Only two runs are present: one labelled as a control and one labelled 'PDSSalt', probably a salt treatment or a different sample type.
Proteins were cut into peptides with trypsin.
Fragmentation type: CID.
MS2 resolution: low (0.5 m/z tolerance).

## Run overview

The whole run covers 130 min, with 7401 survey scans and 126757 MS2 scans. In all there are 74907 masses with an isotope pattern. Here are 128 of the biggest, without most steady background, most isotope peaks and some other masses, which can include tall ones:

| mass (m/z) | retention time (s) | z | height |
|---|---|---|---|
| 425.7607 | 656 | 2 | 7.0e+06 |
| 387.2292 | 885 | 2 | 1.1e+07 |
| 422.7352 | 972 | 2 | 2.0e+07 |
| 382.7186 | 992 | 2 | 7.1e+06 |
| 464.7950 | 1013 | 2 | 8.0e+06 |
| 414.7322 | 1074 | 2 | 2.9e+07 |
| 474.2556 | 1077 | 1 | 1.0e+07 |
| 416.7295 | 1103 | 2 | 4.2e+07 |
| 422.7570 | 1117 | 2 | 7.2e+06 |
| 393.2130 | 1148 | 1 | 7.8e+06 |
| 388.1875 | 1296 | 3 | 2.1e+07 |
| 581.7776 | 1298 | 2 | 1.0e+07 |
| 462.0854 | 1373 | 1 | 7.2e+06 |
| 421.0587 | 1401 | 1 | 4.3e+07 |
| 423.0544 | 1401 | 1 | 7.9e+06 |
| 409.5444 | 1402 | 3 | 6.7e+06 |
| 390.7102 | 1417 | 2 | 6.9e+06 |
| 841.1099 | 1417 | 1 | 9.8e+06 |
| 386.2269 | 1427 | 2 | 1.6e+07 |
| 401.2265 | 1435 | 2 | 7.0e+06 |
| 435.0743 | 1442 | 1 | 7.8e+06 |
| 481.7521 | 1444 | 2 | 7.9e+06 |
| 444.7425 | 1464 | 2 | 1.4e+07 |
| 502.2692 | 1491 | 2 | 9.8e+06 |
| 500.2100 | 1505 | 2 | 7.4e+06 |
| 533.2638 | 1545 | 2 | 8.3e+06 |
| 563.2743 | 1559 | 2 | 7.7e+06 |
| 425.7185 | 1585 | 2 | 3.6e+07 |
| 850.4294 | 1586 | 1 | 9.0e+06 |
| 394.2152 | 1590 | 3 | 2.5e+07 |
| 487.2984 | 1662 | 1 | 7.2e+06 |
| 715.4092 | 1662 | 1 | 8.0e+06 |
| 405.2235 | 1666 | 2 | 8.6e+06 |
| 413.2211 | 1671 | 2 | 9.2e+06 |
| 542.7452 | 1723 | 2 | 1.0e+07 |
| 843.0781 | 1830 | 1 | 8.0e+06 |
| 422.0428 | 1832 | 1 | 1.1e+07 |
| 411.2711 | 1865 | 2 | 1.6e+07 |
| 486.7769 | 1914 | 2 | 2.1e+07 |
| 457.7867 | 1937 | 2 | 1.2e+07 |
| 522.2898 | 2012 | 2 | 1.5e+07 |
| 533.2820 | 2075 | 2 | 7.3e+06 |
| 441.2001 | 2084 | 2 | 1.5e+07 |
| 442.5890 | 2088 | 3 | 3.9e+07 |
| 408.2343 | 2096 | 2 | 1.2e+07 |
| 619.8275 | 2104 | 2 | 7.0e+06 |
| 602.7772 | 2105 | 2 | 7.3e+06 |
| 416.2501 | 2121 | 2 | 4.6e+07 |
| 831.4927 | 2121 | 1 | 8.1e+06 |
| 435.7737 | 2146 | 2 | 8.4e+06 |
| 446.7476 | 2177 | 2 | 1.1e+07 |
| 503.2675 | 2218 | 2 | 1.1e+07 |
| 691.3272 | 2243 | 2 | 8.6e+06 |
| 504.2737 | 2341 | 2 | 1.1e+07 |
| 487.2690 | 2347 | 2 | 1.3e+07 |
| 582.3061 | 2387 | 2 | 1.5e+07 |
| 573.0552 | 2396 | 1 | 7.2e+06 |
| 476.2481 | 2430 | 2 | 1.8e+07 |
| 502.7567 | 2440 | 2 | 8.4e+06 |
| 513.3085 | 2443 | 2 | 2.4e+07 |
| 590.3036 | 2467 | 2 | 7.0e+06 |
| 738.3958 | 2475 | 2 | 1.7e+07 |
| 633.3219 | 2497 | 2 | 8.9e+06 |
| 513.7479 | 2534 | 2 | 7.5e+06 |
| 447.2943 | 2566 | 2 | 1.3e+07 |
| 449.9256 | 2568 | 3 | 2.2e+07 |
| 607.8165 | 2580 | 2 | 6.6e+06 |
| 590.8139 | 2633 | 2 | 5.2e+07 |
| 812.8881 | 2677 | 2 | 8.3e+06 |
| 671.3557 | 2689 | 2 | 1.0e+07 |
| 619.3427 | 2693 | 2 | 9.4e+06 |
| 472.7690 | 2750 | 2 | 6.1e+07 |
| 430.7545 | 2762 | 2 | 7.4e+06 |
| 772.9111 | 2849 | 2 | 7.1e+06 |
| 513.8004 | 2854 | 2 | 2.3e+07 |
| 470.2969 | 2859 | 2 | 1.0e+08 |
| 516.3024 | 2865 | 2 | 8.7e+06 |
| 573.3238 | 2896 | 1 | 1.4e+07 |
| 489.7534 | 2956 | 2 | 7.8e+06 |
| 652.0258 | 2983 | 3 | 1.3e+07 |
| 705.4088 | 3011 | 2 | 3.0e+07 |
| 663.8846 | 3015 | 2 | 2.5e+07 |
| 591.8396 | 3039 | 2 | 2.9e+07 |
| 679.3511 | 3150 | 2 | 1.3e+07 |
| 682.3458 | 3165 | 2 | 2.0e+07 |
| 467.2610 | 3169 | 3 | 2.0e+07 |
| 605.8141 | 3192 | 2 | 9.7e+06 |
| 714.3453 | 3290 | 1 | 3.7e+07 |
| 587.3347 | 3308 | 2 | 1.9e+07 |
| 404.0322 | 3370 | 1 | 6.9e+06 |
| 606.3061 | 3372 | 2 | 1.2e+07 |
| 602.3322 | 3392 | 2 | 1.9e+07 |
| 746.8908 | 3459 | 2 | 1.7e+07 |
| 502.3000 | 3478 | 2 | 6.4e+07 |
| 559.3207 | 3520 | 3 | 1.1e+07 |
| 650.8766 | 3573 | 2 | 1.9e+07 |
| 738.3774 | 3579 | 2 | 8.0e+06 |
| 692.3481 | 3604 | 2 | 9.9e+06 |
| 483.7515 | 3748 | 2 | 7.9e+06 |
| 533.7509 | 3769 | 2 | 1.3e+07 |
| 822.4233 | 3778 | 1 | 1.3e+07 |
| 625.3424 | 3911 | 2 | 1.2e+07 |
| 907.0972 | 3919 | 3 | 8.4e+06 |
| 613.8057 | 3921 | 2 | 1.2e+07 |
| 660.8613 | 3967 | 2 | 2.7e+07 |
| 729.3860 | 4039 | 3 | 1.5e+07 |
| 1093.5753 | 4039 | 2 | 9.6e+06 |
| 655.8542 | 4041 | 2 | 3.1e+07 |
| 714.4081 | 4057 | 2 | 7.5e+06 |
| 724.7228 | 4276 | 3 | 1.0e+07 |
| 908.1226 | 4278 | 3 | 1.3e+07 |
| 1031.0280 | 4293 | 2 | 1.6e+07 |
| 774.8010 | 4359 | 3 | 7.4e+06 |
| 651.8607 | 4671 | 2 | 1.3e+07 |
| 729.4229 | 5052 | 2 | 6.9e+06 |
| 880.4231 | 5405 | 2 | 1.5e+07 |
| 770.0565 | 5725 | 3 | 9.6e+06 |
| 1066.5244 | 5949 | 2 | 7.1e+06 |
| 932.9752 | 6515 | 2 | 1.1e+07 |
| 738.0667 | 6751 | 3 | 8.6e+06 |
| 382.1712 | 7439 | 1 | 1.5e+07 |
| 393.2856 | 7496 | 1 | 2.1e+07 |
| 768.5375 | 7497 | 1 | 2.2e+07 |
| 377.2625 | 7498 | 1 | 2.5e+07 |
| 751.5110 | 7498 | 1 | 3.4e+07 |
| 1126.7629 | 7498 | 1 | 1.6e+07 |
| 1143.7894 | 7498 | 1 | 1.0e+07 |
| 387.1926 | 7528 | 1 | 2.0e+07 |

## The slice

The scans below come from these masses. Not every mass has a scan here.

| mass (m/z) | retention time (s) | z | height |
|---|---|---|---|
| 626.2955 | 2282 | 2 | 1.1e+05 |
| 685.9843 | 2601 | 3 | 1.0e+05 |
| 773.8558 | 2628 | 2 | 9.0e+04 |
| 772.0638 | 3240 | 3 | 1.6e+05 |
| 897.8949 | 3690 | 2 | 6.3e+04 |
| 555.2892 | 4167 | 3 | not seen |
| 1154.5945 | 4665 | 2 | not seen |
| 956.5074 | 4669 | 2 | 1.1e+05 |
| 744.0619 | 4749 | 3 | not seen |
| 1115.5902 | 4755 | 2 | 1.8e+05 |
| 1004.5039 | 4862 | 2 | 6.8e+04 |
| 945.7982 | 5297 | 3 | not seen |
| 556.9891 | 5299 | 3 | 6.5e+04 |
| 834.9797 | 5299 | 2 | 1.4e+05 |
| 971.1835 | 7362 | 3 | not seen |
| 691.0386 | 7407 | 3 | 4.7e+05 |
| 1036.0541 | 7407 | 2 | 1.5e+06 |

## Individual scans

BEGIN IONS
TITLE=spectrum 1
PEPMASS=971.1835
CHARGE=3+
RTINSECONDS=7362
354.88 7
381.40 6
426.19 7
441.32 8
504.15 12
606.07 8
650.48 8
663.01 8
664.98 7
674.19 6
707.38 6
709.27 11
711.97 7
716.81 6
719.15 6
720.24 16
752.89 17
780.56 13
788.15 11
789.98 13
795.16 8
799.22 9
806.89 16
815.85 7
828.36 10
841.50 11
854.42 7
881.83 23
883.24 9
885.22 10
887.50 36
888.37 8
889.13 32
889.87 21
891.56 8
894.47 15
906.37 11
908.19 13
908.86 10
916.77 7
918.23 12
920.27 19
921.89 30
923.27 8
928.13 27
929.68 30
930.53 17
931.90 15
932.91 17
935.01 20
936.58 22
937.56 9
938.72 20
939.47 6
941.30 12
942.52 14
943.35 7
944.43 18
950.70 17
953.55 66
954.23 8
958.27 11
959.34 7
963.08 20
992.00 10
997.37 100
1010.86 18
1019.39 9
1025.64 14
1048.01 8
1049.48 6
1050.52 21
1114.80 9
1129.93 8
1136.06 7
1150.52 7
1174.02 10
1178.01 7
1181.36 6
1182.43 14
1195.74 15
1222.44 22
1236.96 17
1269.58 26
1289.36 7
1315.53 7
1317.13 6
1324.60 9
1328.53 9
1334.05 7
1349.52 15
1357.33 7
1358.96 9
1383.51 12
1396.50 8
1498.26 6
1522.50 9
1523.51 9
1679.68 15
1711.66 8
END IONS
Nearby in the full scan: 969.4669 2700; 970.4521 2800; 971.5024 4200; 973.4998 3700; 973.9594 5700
Suggested sequence: NVLIFDLGGGTFDVSLLTIEEGVFEVK - high
Explained peaks: 936.58 -> y8 | 1049.48 -> y9 | 1150.52 -> y10 | 992.00 -> y18 2+ | 1236.96 -> y23 2+ | 929.68 -> b9 | 881.83 -> b17 2+ | 931.90 -> b18 2+ | 1195.74 -> b23 2+ | 1269.58 -> b24 2+ | 1383.51 -> b26 2+ | 854.42 -> b8-H2O | 815.85 -> b16-H2O 2+ | 1349.52 -> b13 or y25 2+ | 930.53 -> b9 isotope | 937.56 -> y8 isotope

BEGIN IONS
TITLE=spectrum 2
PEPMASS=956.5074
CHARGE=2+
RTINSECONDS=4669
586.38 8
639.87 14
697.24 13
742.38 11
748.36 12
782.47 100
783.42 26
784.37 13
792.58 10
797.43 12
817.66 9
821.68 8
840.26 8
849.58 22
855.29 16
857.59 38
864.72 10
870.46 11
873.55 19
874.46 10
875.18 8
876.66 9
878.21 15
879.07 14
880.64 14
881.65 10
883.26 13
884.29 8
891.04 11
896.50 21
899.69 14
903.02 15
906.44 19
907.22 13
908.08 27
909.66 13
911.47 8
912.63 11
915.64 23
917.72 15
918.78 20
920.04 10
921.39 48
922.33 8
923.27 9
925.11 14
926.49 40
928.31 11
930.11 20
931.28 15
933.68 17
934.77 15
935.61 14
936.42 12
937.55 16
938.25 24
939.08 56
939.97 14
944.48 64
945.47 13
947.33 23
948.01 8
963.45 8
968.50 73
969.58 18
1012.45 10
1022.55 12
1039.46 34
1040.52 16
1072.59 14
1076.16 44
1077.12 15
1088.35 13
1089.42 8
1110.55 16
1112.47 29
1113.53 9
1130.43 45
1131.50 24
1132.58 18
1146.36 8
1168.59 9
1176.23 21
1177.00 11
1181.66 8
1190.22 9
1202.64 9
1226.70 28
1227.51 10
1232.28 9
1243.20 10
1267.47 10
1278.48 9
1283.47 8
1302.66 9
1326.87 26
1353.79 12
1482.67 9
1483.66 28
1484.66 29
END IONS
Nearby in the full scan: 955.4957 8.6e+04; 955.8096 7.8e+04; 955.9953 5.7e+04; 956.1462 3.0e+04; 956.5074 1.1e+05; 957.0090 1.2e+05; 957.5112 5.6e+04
Suggested sequence: TIC(+57.02)ALGDAAAWPVQGLIR - very high
Explained peaks: 586.38 -> y5 | 782.47 -> y7 | 968.50 -> y8 | 1039.46 -> y9 | 1110.55 -> y10 | 1181.66 -> y11 | 1353.79 -> y13 | 849.58 -> y16 2+ | 944.48 -> b10 | 1130.43 -> b11 | 855.29 -> b9-H2O | 926.49 -> b10-H2O | 1112.47 -> b11-H2O | 783.42 -> y7 isotope | 945.47 -> b10 isotope | 969.58 -> y8 isotope | 1040.52 -> y9 isotope | 1113.53 -> b11-H2O isotope | 1131.50 -> b11 isotope

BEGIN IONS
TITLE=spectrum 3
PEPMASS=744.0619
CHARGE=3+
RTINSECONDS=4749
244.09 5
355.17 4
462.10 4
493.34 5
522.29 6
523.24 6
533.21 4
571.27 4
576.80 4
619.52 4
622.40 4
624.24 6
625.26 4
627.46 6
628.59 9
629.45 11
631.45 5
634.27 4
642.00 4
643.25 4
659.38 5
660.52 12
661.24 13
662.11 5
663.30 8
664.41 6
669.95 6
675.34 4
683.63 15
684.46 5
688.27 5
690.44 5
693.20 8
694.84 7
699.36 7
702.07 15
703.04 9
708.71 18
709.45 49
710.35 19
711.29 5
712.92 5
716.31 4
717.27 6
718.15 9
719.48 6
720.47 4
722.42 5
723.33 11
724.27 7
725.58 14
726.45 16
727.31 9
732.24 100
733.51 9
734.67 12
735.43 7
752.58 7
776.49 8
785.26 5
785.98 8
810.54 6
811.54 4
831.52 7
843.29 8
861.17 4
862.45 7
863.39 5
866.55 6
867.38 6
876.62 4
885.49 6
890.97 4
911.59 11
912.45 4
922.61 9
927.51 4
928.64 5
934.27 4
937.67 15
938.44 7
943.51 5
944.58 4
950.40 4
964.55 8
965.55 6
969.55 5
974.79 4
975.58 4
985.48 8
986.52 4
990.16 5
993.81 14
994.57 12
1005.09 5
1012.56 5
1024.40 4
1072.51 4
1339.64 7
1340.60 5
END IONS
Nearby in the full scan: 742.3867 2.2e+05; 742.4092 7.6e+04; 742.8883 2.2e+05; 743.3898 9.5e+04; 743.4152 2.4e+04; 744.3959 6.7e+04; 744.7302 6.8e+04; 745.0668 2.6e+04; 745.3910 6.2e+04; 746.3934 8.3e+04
Suggested sequence: GFADAAQAPELFTTTPALAIPK - high
Explained peaks: 244.09 -> y2 | 709.45 -> y7 | 810.54 -> y8 | 911.59 -> y9 | 1012.56 -> y10 | 462.10 -> b5 | 533.21 -> b6 | 661.24 -> b7 | 732.24 -> b8 | 660.52 -> b13 2+ | 937.67 -> b19 2+ | 993.81 -> b20 2+ | 643.25 -> b7-H2O | 985.48 -> b20-H2O 2+ or b20-NH3 2+ | 662.11 -> b7 isotope | 710.35 -> y7 isotope | 811.54 -> y8 isotope | 912.45 -> y9 isotope

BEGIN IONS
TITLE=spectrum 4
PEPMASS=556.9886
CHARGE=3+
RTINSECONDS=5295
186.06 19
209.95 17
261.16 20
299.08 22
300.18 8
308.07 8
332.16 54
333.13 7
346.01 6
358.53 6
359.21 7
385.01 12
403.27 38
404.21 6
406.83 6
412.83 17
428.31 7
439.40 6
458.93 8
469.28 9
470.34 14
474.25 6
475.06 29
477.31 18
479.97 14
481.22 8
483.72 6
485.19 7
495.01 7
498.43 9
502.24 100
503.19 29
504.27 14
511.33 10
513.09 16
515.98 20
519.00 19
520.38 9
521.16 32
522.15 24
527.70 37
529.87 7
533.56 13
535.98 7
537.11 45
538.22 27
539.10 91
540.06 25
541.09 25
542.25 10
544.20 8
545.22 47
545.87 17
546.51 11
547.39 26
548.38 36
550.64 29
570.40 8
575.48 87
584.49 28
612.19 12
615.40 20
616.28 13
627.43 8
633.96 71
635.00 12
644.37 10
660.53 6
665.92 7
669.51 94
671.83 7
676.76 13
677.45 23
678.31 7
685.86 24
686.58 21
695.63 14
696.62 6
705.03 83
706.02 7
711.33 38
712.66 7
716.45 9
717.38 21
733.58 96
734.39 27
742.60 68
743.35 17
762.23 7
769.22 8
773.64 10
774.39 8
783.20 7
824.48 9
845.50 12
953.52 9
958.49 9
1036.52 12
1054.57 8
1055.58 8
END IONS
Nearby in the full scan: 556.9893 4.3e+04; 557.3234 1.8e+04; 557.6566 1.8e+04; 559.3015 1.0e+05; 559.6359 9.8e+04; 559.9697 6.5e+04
Suggested sequence: NAIELGLLETLVAAGGK - very high
Explained peaks: 261.16 -> y3 | 332.16 -> y4 | 403.27 -> y5 | 502.24 -> y6 | 615.40 -> y7 | 716.45 -> y8 | 359.21 -> y8 2+ | 845.50 -> y9 | 958.49 -> y10 | 479.97 -> y10 2+ | 685.86 -> y14 2+ | 742.60 -> y15 2+ | 186.06 -> b2 | 299.08 -> b3 | 428.31 -> b4 | 711.33 -> b7 | 824.48 -> b8 | 412.83 -> b8 2+ | 953.52 -> b9 | 477.31 -> b9 2+ | 1054.57 -> b10 | 527.70 -> b10 2+ | 584.49 -> b11 2+ | 633.96 -> b12 2+ | 669.51 -> b13 2+ | 705.03 -> b14 2+ | 733.58 -> b15 2+ | 485.19 -> y6-NH3 | 1036.52 -> b10-H2O | 575.48 -> b11-H2O 2+ | 660.53 -> b13-H2O 2+ | 404.21 -> y5 isotope | 503.19 -> y6 isotope

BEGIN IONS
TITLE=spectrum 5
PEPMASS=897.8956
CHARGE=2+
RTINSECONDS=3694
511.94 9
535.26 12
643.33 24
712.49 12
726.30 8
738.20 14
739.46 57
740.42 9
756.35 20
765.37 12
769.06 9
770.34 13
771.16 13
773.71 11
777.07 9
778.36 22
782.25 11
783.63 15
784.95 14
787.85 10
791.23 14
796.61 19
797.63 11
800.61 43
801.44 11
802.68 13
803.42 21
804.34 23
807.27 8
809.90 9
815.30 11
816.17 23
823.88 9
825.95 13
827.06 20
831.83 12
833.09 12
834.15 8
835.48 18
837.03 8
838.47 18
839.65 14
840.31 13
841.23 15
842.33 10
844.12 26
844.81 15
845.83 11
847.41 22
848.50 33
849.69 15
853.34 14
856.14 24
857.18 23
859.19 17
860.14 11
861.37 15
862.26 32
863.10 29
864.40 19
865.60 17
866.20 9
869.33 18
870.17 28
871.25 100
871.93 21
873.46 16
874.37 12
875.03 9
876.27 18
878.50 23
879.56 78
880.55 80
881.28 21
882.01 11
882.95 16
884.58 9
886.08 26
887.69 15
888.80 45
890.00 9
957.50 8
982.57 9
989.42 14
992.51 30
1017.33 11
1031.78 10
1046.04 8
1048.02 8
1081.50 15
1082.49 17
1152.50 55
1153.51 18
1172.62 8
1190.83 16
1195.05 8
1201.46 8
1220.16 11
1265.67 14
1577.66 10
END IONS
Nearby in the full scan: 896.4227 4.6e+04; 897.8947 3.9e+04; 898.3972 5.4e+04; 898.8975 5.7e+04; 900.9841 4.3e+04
Suggested sequence: SDDPDLC(+57.02)VDNELGFAK - very high
Explained peaks: 535.26 -> y5 | 778.36 -> y7 | 992.51 -> y9 | 1152.50 -> y10 | 1265.67 -> y11 | 739.46 -> y13 2+ | 643.33 -> b6 | 803.42 -> b7 | 1017.33 -> b9 | 1577.66 -> b14 | 888.80 -> precursor-H2O 2+ | 1153.51 -> y10 isotope

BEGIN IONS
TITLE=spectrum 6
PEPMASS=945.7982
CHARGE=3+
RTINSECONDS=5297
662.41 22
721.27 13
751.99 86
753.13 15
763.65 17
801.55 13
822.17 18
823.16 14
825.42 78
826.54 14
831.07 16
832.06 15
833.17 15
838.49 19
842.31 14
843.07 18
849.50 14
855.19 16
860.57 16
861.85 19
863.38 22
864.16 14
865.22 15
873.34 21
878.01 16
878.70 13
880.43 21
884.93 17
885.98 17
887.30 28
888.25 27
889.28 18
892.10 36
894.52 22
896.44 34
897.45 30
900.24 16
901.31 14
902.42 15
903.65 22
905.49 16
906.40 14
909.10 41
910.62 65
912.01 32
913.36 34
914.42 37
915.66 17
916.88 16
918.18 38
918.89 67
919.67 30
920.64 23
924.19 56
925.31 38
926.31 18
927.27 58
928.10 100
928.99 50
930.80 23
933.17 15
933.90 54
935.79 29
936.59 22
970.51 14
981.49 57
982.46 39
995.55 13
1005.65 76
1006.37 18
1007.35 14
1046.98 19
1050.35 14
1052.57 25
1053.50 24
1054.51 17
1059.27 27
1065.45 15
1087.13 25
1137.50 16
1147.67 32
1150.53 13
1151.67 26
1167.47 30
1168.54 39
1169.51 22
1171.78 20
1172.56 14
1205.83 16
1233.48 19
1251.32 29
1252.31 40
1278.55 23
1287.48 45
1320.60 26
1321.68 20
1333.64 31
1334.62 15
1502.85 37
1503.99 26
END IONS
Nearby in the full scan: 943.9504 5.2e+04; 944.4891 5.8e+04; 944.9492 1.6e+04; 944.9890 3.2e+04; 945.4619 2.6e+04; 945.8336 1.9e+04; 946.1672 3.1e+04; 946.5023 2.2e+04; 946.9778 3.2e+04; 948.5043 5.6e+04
Suggested sequence: DLFHAVQIAGVLGC(+57.02)SVDAGVYDDVASR at M+1 - high
Explained peaks: 662.41 -> y6 | 825.42 -> y7 | 924.19 -> y8 | 981.49 -> y9 | 1167.47 -> y11 | 842.31 -> y16 2+ | 995.55 -> b9 | 1151.67 -> b11 | 927.27 -> b18 2+ | 1005.65 -> b20 2+ | 1087.13 -> b21 2+ | 1287.48 -> b25 2+ | 892.10 -> b17 2+ or y17 2+ | 1052.57 -> b10 or y10 | 826.54 -> y7 isotope | 925.31 -> y8 isotope | 982.46 -> y9 isotope

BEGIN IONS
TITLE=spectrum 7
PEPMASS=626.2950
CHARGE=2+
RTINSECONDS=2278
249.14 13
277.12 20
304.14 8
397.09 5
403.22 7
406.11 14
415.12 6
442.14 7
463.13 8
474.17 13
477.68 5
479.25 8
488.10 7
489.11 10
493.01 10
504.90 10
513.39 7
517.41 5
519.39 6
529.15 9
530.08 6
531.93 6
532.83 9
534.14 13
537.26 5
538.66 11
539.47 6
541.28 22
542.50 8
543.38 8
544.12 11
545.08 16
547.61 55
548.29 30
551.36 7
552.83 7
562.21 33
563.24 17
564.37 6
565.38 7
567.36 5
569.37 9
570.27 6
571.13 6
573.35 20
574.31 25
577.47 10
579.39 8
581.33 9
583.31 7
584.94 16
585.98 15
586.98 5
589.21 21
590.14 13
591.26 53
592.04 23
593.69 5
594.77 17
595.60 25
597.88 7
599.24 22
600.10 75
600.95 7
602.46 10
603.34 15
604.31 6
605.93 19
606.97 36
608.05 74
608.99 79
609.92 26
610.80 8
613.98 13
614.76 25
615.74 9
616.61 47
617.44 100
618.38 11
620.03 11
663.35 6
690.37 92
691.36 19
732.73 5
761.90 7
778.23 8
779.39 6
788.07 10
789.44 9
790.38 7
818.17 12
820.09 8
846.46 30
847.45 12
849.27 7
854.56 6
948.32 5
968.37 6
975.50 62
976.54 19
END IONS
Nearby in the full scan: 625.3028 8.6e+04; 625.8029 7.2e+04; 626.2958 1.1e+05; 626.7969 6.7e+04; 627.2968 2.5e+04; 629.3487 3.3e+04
Suggested sequence: FEEGVTDAVER - very high
Explained peaks: 304.14 -> y2 | 403.22 -> y3 | 474.17 -> y4 | 589.21 -> y5 | 690.37 -> y6 | 789.44 -> y7 | 846.46 -> y8 | 975.50 -> y9 | 277.12 -> b2 | 406.11 -> b3 | 463.13 -> b4 | 562.21 -> b5 | 663.35 -> b6 | 249.14 -> a2 | 617.44 -> precursor-H2O 2+ | 691.36 -> y6 isotope | 847.45 -> y8 isotope | 976.54 -> y9 isotope

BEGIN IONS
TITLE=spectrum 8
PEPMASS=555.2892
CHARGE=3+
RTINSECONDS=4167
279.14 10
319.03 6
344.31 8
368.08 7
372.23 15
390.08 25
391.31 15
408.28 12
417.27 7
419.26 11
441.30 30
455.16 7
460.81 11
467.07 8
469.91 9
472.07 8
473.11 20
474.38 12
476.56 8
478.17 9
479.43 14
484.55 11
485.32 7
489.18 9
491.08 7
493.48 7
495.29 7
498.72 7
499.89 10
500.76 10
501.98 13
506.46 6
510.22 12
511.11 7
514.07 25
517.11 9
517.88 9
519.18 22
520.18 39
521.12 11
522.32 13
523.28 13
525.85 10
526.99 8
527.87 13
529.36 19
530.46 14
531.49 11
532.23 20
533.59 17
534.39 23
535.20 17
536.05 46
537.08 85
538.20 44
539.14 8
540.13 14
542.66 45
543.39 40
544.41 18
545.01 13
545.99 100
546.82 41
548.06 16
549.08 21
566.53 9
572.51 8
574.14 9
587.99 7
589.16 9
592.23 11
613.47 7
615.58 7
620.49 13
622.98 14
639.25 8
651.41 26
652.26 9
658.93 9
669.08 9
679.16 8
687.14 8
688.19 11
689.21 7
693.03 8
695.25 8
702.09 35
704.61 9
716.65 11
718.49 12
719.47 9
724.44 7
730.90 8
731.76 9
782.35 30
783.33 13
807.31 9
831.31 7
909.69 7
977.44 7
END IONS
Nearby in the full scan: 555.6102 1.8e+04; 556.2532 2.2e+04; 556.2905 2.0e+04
Suggested sequence: LHFPSSIVSYIEDR at M+1 - low
Explained peaks: 419.26 -> y3 | 532.23 -> y4 | 695.25 -> y5 | 495.29 -> b4 | 566.53 -> b10 2+ | 622.98 -> b11 2+ | 441.30 -> y7 2+ or b8 2+ | 782.35 -> y6 or b7 | 549.08 -> precursor-H2O 3+

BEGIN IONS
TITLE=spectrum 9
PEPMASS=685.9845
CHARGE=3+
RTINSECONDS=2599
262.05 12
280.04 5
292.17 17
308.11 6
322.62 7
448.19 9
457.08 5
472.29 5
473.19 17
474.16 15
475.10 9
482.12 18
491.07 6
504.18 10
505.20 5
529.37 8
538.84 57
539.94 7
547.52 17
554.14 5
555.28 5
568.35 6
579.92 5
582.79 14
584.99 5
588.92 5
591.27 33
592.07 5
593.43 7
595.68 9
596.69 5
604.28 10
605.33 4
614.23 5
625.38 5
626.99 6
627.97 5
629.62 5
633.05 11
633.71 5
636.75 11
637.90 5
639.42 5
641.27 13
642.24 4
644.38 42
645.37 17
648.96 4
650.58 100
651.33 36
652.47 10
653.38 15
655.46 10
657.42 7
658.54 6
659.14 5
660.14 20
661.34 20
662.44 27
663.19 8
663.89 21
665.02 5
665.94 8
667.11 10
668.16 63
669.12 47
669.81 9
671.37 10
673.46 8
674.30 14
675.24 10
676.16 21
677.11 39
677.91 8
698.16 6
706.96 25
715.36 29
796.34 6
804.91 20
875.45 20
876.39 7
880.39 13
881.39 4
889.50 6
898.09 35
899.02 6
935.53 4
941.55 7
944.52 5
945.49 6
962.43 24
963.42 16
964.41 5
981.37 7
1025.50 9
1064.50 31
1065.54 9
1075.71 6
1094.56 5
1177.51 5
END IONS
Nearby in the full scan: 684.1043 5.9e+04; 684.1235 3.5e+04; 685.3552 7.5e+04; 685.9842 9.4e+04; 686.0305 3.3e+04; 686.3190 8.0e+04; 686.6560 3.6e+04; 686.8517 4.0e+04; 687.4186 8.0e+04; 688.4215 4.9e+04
Suggested sequence: HVDDNADITLSC(+57.02)APVGESR - very high
Explained peaks: 262.05 -> y2 | 448.19 -> y4 | 644.38 -> y6 | 715.36 -> y7 | 875.45 -> y8 | 962.43 -> y9 | 588.92 -> y11 2+ | 880.39 -> b8 | 981.37 -> b9 | 1094.56 -> b10 | 591.27 -> b11 2+ | 671.37 -> b12 2+ | 706.96 -> b13 2+ | 804.91 -> b15 2+ | 898.09 -> b17 2+ | 941.55 -> b18 2+ | 945.49 -> y9-NH3 | 662.44 -> b12-H2O 2+ | 529.37 -> y10-H2O 2+ or y5-H2O | 876.39 -> y8 isotope | 881.39 -> b8 isotope | 963.42 -> y9 isotope

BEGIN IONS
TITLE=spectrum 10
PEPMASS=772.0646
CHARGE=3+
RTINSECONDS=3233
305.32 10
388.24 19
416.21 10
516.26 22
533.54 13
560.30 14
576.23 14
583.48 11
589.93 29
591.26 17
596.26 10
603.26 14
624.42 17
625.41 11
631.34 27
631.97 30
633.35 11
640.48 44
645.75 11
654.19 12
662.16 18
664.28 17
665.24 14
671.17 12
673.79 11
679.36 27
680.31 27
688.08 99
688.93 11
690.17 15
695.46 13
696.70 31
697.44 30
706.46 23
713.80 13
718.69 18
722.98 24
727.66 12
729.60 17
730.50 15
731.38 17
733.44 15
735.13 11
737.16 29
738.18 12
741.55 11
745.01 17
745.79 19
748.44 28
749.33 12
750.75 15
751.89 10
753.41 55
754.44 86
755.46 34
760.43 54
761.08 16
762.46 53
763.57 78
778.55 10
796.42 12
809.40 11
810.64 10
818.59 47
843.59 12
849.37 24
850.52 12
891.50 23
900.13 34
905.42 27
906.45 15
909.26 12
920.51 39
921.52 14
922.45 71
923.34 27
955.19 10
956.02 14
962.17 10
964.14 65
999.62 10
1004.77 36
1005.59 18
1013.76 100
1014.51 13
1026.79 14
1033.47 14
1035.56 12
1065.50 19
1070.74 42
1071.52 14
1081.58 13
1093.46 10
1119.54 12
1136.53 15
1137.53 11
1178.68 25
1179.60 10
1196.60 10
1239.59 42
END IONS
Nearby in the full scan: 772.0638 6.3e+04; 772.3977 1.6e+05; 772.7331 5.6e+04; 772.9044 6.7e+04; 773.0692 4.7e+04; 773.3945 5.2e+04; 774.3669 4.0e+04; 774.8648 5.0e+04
Suggested sequence: AIAAHSGSDVVGITINEYQVNR - very high
Explained peaks: 388.24 -> y3 | 516.26 -> y4 | 679.36 -> y5 | 922.45 -> y7 | 1035.56 -> y8 | 1136.53 -> y9 | 654.19 -> y11 2+ | 753.41 -> y13 2+ | 695.46 -> b8 | 533.54 -> b12 2+ | 1178.68 -> b13 | 589.93 -> b13 2+ | 640.48 -> b14 2+ | 696.70 -> b15 2+ | 818.59 -> b17 2+ | 900.13 -> b18 2+ | 964.14 -> b19 2+ | 1013.76 -> b20 2+ | 1070.74 -> b21 2+ | 688.08 -> b15-H2O 2+ | 1065.50 -> b12 or y20 2+ | 923.34 -> y7 isotope | 1137.53 -> y9 isotope | 1179.60 -> b13 isotope

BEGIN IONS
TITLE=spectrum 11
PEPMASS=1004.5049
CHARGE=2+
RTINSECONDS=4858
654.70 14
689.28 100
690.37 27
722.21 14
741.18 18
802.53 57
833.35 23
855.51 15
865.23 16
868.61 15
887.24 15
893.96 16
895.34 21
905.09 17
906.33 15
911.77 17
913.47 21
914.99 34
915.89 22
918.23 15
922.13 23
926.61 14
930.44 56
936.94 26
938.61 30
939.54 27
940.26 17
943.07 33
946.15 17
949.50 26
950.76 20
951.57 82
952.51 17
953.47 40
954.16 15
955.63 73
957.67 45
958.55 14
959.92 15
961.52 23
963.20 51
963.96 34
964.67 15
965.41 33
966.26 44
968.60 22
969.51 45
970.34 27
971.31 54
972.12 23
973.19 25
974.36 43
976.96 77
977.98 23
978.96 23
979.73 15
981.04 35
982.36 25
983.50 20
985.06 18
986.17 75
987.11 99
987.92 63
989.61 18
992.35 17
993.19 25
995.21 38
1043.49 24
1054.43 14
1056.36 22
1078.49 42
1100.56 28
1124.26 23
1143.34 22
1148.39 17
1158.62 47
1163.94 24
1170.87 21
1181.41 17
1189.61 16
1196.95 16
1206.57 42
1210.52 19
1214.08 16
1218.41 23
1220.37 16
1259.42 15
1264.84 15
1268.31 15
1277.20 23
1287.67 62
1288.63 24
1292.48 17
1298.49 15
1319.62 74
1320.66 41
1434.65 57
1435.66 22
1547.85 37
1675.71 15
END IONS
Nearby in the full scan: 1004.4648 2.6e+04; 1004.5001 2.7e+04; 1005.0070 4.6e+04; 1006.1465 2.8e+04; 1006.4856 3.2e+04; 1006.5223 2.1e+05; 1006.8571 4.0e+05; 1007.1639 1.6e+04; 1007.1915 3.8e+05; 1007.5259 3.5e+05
Suggested sequence: FGQQLFEDLQIGENELK - very high
Explained peaks: 689.28 -> y6 | 802.53 -> y7 | 930.44 -> y8 | 1043.49 -> y9 | 1158.62 -> y10 | 1287.67 -> y11 | 1434.65 -> y12 | 1547.85 -> y13 | 1675.71 -> y14 | 965.41 -> b8 | 1078.49 -> b9 | 1206.57 -> b10 | 1319.62 -> b11 | 913.47 -> y8-NH3 | 833.35 -> b7-NH3 | 995.21 -> precursor-H2O 2+ | 690.37 -> y6 isotope | 1288.63 -> y11 isotope | 1320.66 -> b11 isotope | 1435.66 -> y12 isotope

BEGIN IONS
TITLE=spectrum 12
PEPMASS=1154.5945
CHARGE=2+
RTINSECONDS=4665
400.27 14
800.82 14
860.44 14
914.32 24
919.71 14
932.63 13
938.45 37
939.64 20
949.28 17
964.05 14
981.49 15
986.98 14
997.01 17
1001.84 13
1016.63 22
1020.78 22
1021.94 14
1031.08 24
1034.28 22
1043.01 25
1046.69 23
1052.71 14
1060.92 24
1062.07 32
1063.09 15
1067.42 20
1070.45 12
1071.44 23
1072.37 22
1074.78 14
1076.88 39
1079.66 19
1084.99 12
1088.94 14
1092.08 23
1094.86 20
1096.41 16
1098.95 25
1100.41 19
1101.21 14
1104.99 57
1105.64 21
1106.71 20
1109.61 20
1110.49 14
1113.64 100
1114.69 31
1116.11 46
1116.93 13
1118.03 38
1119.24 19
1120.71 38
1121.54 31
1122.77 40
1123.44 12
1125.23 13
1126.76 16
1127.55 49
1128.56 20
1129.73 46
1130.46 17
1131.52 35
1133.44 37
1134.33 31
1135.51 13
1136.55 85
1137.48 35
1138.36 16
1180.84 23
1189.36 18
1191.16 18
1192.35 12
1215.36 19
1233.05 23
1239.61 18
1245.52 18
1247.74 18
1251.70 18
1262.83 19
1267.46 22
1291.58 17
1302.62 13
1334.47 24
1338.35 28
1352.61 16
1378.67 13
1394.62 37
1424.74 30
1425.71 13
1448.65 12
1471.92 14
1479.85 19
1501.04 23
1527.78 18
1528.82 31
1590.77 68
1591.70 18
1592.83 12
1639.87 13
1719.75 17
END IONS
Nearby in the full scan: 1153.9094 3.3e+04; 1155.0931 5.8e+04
Suggested sequence: FTLQVEPVSDGTSSPITGLGFR - high
Explained peaks: 860.44 -> y8 | 1394.62 -> y14 | 1590.77 -> y16 | 1719.75 -> y17 | 914.32 -> b8 | 1448.65 -> b14 | 1591.70 -> y16 isotope

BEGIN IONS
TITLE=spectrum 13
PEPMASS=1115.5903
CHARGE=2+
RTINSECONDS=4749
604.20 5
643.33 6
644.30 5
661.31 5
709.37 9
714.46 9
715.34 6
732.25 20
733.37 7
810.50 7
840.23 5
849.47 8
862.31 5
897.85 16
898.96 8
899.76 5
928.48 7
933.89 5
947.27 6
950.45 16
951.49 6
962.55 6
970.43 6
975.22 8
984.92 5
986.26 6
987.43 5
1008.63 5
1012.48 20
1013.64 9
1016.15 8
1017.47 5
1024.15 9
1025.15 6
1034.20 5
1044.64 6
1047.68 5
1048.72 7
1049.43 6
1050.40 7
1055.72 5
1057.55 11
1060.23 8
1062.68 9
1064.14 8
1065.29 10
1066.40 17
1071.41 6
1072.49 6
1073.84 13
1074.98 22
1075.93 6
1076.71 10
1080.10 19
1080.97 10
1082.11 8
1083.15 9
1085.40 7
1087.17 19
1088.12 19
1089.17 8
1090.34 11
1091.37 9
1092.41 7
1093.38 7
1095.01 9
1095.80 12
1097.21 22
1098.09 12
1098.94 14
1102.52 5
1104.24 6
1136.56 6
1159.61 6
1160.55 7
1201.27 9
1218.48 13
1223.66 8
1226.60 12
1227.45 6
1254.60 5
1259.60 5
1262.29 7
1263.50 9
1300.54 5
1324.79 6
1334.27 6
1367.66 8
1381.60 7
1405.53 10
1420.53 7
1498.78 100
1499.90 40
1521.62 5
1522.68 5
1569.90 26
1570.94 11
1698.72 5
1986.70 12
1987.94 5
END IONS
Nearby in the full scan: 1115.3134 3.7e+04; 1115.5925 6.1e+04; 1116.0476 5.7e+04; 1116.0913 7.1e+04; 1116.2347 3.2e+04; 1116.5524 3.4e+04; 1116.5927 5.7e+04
The same neutral mass as scan 3, in a different charge state and at about the same time. Recurring here: scan 3's b7, b8, y7, y8 and y10.
Suggested sequence: GFADAAQAPELFTTTPALAIPK - high
Explained peaks: 709.37 -> y7 | 810.50 -> y8 | 1012.48 -> y10 | 1159.61 -> y11 | 1498.78 -> y14 | 1569.90 -> y15 | 849.47 -> y16 2+ | 1087.17 -> y21 2+ | 661.31 -> b7 | 732.25 -> b8 | 1071.41 -> b11 | 1218.48 -> b12 | 1420.53 -> b14 | 1521.62 -> b15 | 1254.60 -> y12-H2O | 643.33 -> b7-H2O | 733.37 -> b8 isotope | 1499.90 -> y14 isotope | 1522.68 -> b15 isotope | 1570.94 -> y15 isotope

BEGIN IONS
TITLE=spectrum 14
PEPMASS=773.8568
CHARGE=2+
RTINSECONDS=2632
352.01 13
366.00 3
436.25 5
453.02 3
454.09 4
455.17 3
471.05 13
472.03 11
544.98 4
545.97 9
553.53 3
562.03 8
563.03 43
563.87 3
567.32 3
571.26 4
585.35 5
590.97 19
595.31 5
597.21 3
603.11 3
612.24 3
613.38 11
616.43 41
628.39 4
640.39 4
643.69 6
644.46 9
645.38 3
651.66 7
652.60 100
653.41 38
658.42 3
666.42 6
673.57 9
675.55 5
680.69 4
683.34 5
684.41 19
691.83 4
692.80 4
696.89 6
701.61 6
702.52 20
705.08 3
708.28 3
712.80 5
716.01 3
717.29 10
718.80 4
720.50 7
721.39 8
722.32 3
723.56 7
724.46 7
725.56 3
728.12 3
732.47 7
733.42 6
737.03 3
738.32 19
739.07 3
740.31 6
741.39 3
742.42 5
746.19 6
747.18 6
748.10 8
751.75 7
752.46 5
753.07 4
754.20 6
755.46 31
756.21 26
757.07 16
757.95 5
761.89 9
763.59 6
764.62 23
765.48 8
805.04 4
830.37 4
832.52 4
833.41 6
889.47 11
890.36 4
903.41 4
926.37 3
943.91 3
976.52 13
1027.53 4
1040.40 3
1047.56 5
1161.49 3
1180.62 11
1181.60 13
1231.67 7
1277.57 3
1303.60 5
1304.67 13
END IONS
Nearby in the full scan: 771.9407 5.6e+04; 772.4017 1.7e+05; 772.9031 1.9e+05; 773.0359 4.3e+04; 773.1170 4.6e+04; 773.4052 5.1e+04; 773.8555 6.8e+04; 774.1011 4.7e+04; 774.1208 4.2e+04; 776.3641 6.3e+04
Suggested sequence: ADEPSASGDPLAMASK - very high
Explained peaks: 436.25 -> y4 | 717.29 -> y7 | 832.52 -> y8 | 889.47 -> y9 | 976.52 -> y10 | 1047.56 -> y11 | 1231.67 -> y13 | 616.43 -> y13 2+ | 738.32 -> y15 2+ | 571.26 -> b6 | 658.42 -> b7 | 830.37 -> b9 | 1040.40 -> b11 | 640.39 -> b7-H2O | 764.62 -> precursor-H2O 2+ | 890.36 -> y9 isotope

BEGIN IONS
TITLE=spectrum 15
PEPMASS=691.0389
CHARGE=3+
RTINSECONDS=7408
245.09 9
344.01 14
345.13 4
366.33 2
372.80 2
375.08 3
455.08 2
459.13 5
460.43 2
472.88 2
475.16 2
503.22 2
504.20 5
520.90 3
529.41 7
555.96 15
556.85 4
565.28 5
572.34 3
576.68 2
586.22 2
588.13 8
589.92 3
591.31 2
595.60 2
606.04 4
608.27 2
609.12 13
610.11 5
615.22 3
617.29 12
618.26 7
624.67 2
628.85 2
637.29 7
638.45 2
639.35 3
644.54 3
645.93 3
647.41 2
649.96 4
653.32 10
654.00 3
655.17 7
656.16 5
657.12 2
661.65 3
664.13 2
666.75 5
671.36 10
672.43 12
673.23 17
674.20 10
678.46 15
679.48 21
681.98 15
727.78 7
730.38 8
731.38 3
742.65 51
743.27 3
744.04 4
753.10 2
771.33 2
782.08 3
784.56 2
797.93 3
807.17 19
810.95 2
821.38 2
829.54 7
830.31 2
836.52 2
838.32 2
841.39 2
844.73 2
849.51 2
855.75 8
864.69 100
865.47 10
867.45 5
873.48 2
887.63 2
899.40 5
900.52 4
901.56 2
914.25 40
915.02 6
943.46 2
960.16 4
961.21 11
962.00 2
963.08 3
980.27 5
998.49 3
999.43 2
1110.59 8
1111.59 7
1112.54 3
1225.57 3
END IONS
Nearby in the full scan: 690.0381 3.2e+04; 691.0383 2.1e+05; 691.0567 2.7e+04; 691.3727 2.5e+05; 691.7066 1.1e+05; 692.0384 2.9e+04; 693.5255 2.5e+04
Suggested sequence: (+42.01)-AMVDEPLYPIAVLIDELK - very high
Explained peaks: 504.20 -> y4 | 617.29 -> y5 | 730.38 -> y6 | 1110.59 -> y10 | 555.96 -> y10 2+ | 637.29 -> y11 2+ | 742.65 -> y13 2+ | 807.17 -> y14 2+ | 864.69 -> y15 2+ | 914.25 -> y16 2+ | 245.09 -> b2 | 344.01 -> b3 | 459.13 -> b4 | 588.13 -> b5 | 671.36 -> b12 2+ | 731.38 -> y6 isotope

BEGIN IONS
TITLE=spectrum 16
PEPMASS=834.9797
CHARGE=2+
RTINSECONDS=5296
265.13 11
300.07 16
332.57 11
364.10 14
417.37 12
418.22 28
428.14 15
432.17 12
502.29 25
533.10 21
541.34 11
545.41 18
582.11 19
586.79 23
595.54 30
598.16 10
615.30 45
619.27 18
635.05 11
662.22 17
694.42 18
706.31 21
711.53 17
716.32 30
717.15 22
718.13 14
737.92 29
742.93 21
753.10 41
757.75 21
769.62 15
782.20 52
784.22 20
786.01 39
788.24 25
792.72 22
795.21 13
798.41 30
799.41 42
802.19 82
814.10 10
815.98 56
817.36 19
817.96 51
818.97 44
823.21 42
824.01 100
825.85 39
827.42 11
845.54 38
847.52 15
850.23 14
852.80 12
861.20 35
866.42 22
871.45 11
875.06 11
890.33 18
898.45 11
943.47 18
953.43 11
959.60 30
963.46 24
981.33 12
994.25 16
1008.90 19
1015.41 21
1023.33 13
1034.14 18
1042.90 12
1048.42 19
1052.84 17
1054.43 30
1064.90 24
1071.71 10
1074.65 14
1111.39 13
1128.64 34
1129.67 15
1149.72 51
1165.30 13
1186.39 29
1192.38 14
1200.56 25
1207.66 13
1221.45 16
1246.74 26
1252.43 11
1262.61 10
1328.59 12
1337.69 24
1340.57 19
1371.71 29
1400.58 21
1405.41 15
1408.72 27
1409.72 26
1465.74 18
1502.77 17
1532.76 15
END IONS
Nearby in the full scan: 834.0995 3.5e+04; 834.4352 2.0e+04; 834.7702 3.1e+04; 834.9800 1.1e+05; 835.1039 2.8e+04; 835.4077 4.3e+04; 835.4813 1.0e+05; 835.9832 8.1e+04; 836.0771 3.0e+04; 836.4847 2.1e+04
The same neutral mass as scan 4, at another charge and at about the same time. The peaks in common include that scan's b4, b9, b10, y6, y7, y8 and y9.
Suggested sequence: NAIELGLLETLVAAGGK - very high
Explained peaks: 502.29 -> y6 | 615.30 -> y7 | 716.32 -> y8 | 845.54 -> y9 | 1071.71 -> y11 | 1128.64 -> y12 | 428.14 -> b4 | 541.34 -> b5 | 598.16 -> b6 | 953.43 -> b9 | 1054.43 -> b10 | 1337.69 -> b13 | 1408.72 -> b14 | 1465.74 -> b15 | 827.42 -> y9-H2O | 694.42 -> b7-NH3 | 825.85 -> precursor-H2O 2+ | 1129.67 -> y12 isotope | 1409.72 -> b14 isotope

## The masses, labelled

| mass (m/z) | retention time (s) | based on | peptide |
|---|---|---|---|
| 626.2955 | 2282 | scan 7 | FEEGVTDAVER |
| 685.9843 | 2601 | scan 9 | HVDDNADITLSC(+57.02)APVGESR |
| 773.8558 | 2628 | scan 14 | ADEPSASGDPLAMASK |
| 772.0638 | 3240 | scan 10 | AIAAHSGSDVVGITINEYQVNR |
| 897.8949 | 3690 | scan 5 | SDDPDLC(+57.02)VDNELGFAK |
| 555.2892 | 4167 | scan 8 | LHFPSSIVSYIEDR at M+1 (only a guess) |
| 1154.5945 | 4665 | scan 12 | FTLQVEPVSDGTSSPITGLGFR |
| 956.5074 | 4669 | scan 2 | TIC(+57.02)ALGDAAAWPVQGLIR |
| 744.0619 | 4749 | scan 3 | GFADAAQAPELFTTTPALAIPK |
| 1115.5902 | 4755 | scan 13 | GFADAAQAPELFTTTPALAIPK |
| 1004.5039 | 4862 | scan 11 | FGQQLFEDLQIGENELK |
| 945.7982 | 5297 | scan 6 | DLFHAVQIAGVLGC(+57.02)SVDAGVYDDVASR at M+1 |
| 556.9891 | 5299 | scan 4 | NAIELGLLETLVAAGGK |
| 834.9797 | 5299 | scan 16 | NAIELGLLETLVAAGGK |
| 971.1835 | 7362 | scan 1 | NVLIFDLGGGTFDVSLLTIEEGVFEVK |
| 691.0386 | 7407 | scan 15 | (+42.01)-AMVDEPLYPIAVLIDELK |
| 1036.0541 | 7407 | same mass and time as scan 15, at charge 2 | (+42.01)-AMVDEPLYPIAVLIDELK |